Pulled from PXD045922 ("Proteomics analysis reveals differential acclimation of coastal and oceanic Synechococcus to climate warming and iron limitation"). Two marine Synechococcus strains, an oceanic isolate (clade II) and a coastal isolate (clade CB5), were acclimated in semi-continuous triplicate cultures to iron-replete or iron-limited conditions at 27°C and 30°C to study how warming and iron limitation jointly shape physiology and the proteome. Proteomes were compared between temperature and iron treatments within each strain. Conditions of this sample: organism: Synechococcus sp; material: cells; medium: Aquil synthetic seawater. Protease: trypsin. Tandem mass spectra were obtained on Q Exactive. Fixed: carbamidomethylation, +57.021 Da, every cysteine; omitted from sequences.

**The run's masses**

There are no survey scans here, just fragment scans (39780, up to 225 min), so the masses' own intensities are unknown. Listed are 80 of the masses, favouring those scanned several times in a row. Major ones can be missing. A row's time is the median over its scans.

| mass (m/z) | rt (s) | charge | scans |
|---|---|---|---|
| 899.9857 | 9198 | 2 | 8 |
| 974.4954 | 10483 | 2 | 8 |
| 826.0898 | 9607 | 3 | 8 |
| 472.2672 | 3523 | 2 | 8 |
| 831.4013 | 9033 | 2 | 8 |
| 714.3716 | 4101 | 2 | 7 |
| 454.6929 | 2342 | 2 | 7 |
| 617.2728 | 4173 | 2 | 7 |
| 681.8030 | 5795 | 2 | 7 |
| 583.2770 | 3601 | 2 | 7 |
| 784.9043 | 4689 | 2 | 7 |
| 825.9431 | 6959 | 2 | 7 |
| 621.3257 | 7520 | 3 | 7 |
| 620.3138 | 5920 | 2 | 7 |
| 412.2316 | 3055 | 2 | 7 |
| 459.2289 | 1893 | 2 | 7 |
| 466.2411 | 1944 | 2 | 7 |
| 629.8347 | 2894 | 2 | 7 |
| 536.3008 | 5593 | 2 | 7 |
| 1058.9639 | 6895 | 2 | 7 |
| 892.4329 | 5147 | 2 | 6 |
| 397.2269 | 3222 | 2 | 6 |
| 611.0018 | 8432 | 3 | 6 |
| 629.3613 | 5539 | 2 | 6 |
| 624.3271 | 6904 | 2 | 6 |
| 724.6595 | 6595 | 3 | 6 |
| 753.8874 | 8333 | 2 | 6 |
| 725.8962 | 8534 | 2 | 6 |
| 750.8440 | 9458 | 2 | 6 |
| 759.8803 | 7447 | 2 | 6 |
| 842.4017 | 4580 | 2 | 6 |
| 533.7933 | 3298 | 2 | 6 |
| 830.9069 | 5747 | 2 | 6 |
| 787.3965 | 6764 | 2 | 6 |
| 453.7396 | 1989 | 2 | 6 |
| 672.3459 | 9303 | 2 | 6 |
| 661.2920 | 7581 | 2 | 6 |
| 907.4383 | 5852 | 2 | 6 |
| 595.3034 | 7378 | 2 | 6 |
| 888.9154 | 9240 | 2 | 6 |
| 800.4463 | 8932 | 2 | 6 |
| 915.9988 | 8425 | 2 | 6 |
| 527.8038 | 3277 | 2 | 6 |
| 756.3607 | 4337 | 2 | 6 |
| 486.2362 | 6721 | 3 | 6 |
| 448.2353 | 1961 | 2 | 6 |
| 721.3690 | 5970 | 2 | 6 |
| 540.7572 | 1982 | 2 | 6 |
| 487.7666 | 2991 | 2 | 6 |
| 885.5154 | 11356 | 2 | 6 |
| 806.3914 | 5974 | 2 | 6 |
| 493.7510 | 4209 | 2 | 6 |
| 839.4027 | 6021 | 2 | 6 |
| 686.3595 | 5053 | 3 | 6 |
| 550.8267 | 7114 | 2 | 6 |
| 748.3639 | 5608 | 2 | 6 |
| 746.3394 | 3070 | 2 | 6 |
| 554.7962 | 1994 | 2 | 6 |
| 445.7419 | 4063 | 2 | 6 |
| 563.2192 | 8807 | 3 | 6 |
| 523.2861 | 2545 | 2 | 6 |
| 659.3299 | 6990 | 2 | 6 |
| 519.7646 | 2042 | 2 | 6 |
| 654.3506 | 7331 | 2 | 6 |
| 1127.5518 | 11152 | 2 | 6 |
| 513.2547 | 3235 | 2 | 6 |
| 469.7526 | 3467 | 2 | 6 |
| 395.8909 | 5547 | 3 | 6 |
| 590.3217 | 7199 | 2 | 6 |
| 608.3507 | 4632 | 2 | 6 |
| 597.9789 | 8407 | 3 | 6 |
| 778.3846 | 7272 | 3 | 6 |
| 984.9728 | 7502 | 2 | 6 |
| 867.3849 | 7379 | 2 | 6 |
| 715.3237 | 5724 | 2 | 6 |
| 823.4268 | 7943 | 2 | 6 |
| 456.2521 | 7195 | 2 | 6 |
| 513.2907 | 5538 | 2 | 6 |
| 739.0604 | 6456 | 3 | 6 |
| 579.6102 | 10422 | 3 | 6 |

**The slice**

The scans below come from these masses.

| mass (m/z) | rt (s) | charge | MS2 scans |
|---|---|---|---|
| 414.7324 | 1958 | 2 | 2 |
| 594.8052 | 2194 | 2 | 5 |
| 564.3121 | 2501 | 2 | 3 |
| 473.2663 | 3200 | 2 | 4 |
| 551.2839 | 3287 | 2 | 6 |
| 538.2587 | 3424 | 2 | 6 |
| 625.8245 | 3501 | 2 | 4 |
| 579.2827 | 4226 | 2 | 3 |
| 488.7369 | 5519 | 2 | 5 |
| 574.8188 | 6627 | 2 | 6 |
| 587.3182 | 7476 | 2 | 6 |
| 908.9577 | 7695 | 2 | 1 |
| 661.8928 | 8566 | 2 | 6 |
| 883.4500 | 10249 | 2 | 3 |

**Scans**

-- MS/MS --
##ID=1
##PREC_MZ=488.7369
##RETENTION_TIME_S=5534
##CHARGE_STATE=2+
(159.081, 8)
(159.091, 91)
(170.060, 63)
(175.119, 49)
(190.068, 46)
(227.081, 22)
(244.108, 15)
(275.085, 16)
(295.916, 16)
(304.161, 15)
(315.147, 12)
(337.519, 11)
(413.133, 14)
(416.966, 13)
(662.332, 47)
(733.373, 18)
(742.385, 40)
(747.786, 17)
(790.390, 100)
Top candidate: WGAMNLER, probability 0.99
Fragment assignments: y(1) at 175.119; y(2) at 304.161; y(5) at 662.332; y(6) at 733.373; y(7) at 790.390; b(2) at 244.108; b(3) at 315.147; imm. W at 159.091

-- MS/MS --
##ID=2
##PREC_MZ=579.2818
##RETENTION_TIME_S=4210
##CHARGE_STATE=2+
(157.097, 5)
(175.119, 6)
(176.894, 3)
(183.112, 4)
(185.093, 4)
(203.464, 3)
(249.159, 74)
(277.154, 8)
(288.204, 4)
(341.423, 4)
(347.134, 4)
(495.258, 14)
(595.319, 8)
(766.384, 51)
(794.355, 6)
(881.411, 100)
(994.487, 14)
Top candidate: YIDGNGYSLR, probability 0.99
Fragment assignments: y(1) at 175.119; y(2) at 288.204; y(5) at 595.319; y(7) at 766.384; y(8) at 881.411; y(9) at 994.487; b(2) at 277.154; a(2) at 249.159

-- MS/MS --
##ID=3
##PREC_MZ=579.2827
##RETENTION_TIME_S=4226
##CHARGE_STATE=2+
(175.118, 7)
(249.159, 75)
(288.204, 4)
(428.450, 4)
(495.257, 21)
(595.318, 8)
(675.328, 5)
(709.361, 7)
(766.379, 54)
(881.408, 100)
The same precursor as scan 2 and at about the same time. The peaks in common include scan 2's y(1), y(2), y(5), y(7) and y(8).
Top candidate: YIDGNGYSLR, probability 0.99
Fragment assignments: y(1) at 175.118; y(2) at 288.204; y(5) at 595.318; y(6) at 709.361; y(7) at 766.379; y(8) at 881.408; a(2) at 249.159

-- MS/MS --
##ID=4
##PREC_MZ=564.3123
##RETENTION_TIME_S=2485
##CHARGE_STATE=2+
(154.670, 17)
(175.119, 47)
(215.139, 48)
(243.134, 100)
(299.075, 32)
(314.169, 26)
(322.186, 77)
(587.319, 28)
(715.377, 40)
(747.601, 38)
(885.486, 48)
Top candidate: LEAVQGNIQR, probability 0.99
Fragment assignments: y(1) at 175.119; y(5) at 587.319; y(6) at 715.377; y(8) at 885.486; b(2) at 243.134; b(3) at 314.169; a(2) at 215.139

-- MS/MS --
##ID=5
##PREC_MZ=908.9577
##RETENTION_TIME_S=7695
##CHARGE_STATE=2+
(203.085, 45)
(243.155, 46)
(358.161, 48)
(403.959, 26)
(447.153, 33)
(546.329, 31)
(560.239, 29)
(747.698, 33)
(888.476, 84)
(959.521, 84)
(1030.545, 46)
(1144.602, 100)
Top candidate: MAIDEINAAGGVEVDGKK, probability 0.90
Fragment assignments: y(5) at 546.329; y(9) at 888.476; y(10) at 959.521; y(11) at 1030.545; y(12) at 1144.602; b(2) at 203.085; b(5) at 560.239; int IDE at 358.161

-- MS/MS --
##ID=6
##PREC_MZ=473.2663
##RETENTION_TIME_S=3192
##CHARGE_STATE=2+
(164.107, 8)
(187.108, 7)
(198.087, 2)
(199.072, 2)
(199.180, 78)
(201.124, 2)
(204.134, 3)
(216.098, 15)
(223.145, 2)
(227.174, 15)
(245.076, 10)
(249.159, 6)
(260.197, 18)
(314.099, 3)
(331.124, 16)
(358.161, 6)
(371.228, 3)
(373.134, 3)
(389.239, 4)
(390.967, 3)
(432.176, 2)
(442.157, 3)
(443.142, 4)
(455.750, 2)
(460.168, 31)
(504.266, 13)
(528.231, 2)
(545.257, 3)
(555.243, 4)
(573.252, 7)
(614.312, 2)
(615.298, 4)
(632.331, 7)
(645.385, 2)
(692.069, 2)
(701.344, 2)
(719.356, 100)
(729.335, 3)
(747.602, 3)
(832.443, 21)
Top candidate: LLSQDEIK, probability 0.99
Fragment assignments: y(2) at 260.197; y(3) at 389.239; y(4) at 504.266; y(6) at 719.356; y(7) at 832.443; b(2) at 227.174; y(3)-H2O at 371.228; y(5)-H2O at 614.312; y(5)-NH3 at 615.298; y(6)-H2O at 701.344; a(2) at 199.180; int SQ-H2O at 198.087; int LS at 201.124; int SQ at 216.098; int DE at 245.076; int SQD at 331.124; int DEI at 358.161; int QDE at 373.134; int SQDE at 460.168

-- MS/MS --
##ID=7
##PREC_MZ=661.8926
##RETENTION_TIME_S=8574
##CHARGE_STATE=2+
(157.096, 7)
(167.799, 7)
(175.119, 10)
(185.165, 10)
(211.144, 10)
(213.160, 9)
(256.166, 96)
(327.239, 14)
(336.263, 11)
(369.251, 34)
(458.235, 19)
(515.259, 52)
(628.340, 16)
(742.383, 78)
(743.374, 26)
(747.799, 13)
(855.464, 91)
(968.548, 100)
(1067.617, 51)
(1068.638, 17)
Top candidate: VGVVLLNLGGPER, probability 0.99
Fragment assignments: y(1) at 175.119; y(4) at 458.235; y(5) at 515.259; y(6) at 628.340; y(7) at 742.383; y(8) at 855.464; y(9) at 968.548; y(10) at 1067.617; b(2) at 157.096; b(3) at 256.166; int VL-CO at 185.165; int VL at 213.160; int GVVL at 369.251

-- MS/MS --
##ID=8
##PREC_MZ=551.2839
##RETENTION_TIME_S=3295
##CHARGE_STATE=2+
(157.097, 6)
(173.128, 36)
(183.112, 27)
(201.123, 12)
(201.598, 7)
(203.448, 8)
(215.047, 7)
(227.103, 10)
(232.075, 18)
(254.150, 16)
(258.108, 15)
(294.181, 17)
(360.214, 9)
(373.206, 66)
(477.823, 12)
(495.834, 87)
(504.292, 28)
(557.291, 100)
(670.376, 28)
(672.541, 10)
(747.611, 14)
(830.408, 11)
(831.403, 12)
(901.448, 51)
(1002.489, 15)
Top candidate: VTACIPSPEK, probability 0.99
Fragment assignments: y(3) at 373.206; y(5) at 557.291; y(6) at 670.376; y(7) at 830.408; y(8) at 901.448; y(9) at 1002.489; b(2) at 201.123; b(2)-H2O at 183.112; b(3)-H2O at 254.150; a(2) at 173.128; int PE at 227.103; int AC at 232.075

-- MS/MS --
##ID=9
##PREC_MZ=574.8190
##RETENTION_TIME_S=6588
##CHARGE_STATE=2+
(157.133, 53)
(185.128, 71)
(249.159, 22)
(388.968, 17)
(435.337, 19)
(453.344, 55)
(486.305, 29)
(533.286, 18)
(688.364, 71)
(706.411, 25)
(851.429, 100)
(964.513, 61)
Top candidate: ALLYSDITRP, probability 0.90
Fragment assignments: y(4) at 486.305; y(6) at 688.364; y(7) at 851.429; y(8) at 964.513; b(2) at 185.128; a(2) at 157.133

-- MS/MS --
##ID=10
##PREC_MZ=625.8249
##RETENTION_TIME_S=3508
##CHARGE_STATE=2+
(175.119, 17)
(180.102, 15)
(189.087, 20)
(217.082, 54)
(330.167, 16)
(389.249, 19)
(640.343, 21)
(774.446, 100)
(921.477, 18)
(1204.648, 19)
Top candidate: SELM[+15.9949]GTQVITR, probability 0.99
Fragment assignments: y(1) at 175.119; y(3) at 389.249; y(7) at 774.446; y(8) at 921.477; b(2) at 217.082; b(3) at 330.167; a(2) at 189.087

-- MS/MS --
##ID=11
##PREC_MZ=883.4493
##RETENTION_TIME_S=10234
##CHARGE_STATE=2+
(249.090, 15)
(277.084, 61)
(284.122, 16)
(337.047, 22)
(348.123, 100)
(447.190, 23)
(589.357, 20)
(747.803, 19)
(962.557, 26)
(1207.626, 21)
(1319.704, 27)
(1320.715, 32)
Top candidate: M[+15.9949]EAVLDEPYILLTDK, probability 0.90
Fragment assignments: y(5) at 589.357; y(8) at 962.557; y(11) at 1319.704; b(2) at 277.084; b(3) at 348.123; b(4) at 447.190; b(3)-CH4SO at 284.122; a(2) at 249.090; y(11) iso1 at 1320.715

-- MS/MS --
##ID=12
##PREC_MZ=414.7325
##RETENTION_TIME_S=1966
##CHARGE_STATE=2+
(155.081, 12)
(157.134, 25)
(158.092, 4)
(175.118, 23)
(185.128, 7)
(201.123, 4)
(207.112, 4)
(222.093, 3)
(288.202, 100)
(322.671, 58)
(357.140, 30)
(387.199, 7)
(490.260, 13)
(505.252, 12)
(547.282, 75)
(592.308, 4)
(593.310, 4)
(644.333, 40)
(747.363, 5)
Top candidate: LAPGSDLR, probability 0.99
Fragment assignments: y(1) at 175.118; y(2) at 288.202; y(4) at 490.260; y(5) at 547.282; y(6) at 644.333; y(6)²⁺ at 322.671; b(2) at 185.128; y(1)-NH3 at 158.092; a(2) at 157.134; int PG at 155.081; int PGSD at 357.140

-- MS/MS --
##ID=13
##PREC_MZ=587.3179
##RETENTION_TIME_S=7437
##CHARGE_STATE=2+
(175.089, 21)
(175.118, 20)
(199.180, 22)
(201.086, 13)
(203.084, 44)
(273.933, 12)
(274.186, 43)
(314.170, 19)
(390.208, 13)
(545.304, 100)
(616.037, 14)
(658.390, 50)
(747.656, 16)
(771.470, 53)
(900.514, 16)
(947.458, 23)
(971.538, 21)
Top candidate: AMAELIAAEVR, probability 0.99
Fragment assignments: y(1) at 175.118; y(2) at 274.186; y(5) at 545.304; y(6) at 658.390; y(7) at 771.470; y(8) at 900.514; y(9) at 971.538; b(2) at 203.084; a(2) at 175.089; int AE at 201.086; int AEL at 314.170

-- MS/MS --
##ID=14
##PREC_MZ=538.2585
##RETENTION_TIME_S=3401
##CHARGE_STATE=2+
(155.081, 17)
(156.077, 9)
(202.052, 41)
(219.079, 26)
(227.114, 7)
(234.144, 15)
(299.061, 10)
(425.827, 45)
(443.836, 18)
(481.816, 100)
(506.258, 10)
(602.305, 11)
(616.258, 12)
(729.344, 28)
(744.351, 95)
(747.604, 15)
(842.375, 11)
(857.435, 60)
Top candidate: AM[+15.9949]LPVYESK plus a sodium ion in place of a proton (+21.982 Da), site not determined, probability 0.40
Fragment assignments: y(2) at 234.144; y(6) at 744.351; y(7) at 857.435; b(2) at 219.079; b(7) at 842.375; b(2)-CH4SO at 155.081; precursor-CH4SO²⁺ at 506.258

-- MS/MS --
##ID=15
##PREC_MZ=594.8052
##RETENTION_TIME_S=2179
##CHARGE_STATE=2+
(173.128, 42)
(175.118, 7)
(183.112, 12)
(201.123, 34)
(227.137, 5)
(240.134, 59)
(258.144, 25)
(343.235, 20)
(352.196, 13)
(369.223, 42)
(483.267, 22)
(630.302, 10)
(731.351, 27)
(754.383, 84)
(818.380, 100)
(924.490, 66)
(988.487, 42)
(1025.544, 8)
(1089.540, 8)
Top candidate: VTGISTM[+15.9949]NPPR, probability 0.99
Fragment assignments: y(1) at 175.118; y(3) at 369.223; y(4) at 483.267; y(5) at 630.302; y(6) at 731.351; y(7) at 818.380; y(9) at 988.487; y(10) at 1089.540; b(2) at 201.123; b(3) at 258.144; y(3)-NH3 at 352.196; y(7)-CH4SO at 754.383; y(9)-CH4SO at 924.490; b(2)-H2O at 183.112; b(3)-H2O at 240.134; a(2) at 173.128

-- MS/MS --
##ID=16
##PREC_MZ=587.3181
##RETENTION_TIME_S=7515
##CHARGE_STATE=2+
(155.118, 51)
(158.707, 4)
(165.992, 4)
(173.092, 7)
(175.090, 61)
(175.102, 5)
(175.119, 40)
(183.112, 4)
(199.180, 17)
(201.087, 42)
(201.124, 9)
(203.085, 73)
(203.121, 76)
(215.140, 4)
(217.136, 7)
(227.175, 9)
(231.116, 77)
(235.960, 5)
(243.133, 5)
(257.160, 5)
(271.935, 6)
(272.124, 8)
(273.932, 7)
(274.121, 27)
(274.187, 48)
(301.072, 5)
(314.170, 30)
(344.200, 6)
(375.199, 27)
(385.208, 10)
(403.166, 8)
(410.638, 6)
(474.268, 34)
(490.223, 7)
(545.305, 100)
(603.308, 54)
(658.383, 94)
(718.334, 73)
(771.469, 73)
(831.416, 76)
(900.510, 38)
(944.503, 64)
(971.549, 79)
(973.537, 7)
Same precursor as scan 13. Recurring here: scan 13's b(2), y(1), y(2), y(5), y(6), y(7), y(8) and y(9).
Top candidate: AMAELIAAEVR, probability 0.99
Fragment assignments: y(1) at 175.119; y(2) at 274.187; y(4) at 474.268; y(5) at 545.305; y(6) at 658.383; y(7) at 771.469; y(8) at 900.510; y(9) at 971.549; b(2) at 203.085; b(3) at 274.121; b(4) at 403.166; y(2)-NH3 at 257.160; a(2) at 175.090; int AE-CO at 173.092; int LI-CO at 199.180; int AE at 201.087; int EL-CO at 215.140; int LI at 227.175; int EL at 243.133; int AAE at 272.124; int AEL at 314.170; int IAAE at 385.208

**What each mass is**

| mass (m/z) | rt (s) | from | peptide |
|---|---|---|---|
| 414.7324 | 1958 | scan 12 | LAPGSDLR |
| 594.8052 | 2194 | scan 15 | VTGISTM[+15.9949]NPPR |
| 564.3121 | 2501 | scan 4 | LEAVQGNIQR |
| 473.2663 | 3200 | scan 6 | LLSQDEIK |
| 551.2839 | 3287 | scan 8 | VTACIPSPEK |
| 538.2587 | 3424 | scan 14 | AM[+15.9949]LPVYESK plus a sodium ion in place of a proton (+21.982 Da), site not determined (only a guess) |
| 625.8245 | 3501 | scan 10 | SELM[+15.9949]GTQVITR |
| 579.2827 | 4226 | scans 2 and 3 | YIDGNGYSLR |
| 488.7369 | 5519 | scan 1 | WGAMNLER |
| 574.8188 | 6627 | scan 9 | ALLYSDITRP |
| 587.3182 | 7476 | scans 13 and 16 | AMAELIAAEVR |
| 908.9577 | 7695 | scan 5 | MAIDEINAAGGVEVDGKK |
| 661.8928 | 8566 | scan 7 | VGVVLLNLGGPER |
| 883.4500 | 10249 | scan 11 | M[+15.9949]EAVLDEPYILLTDK |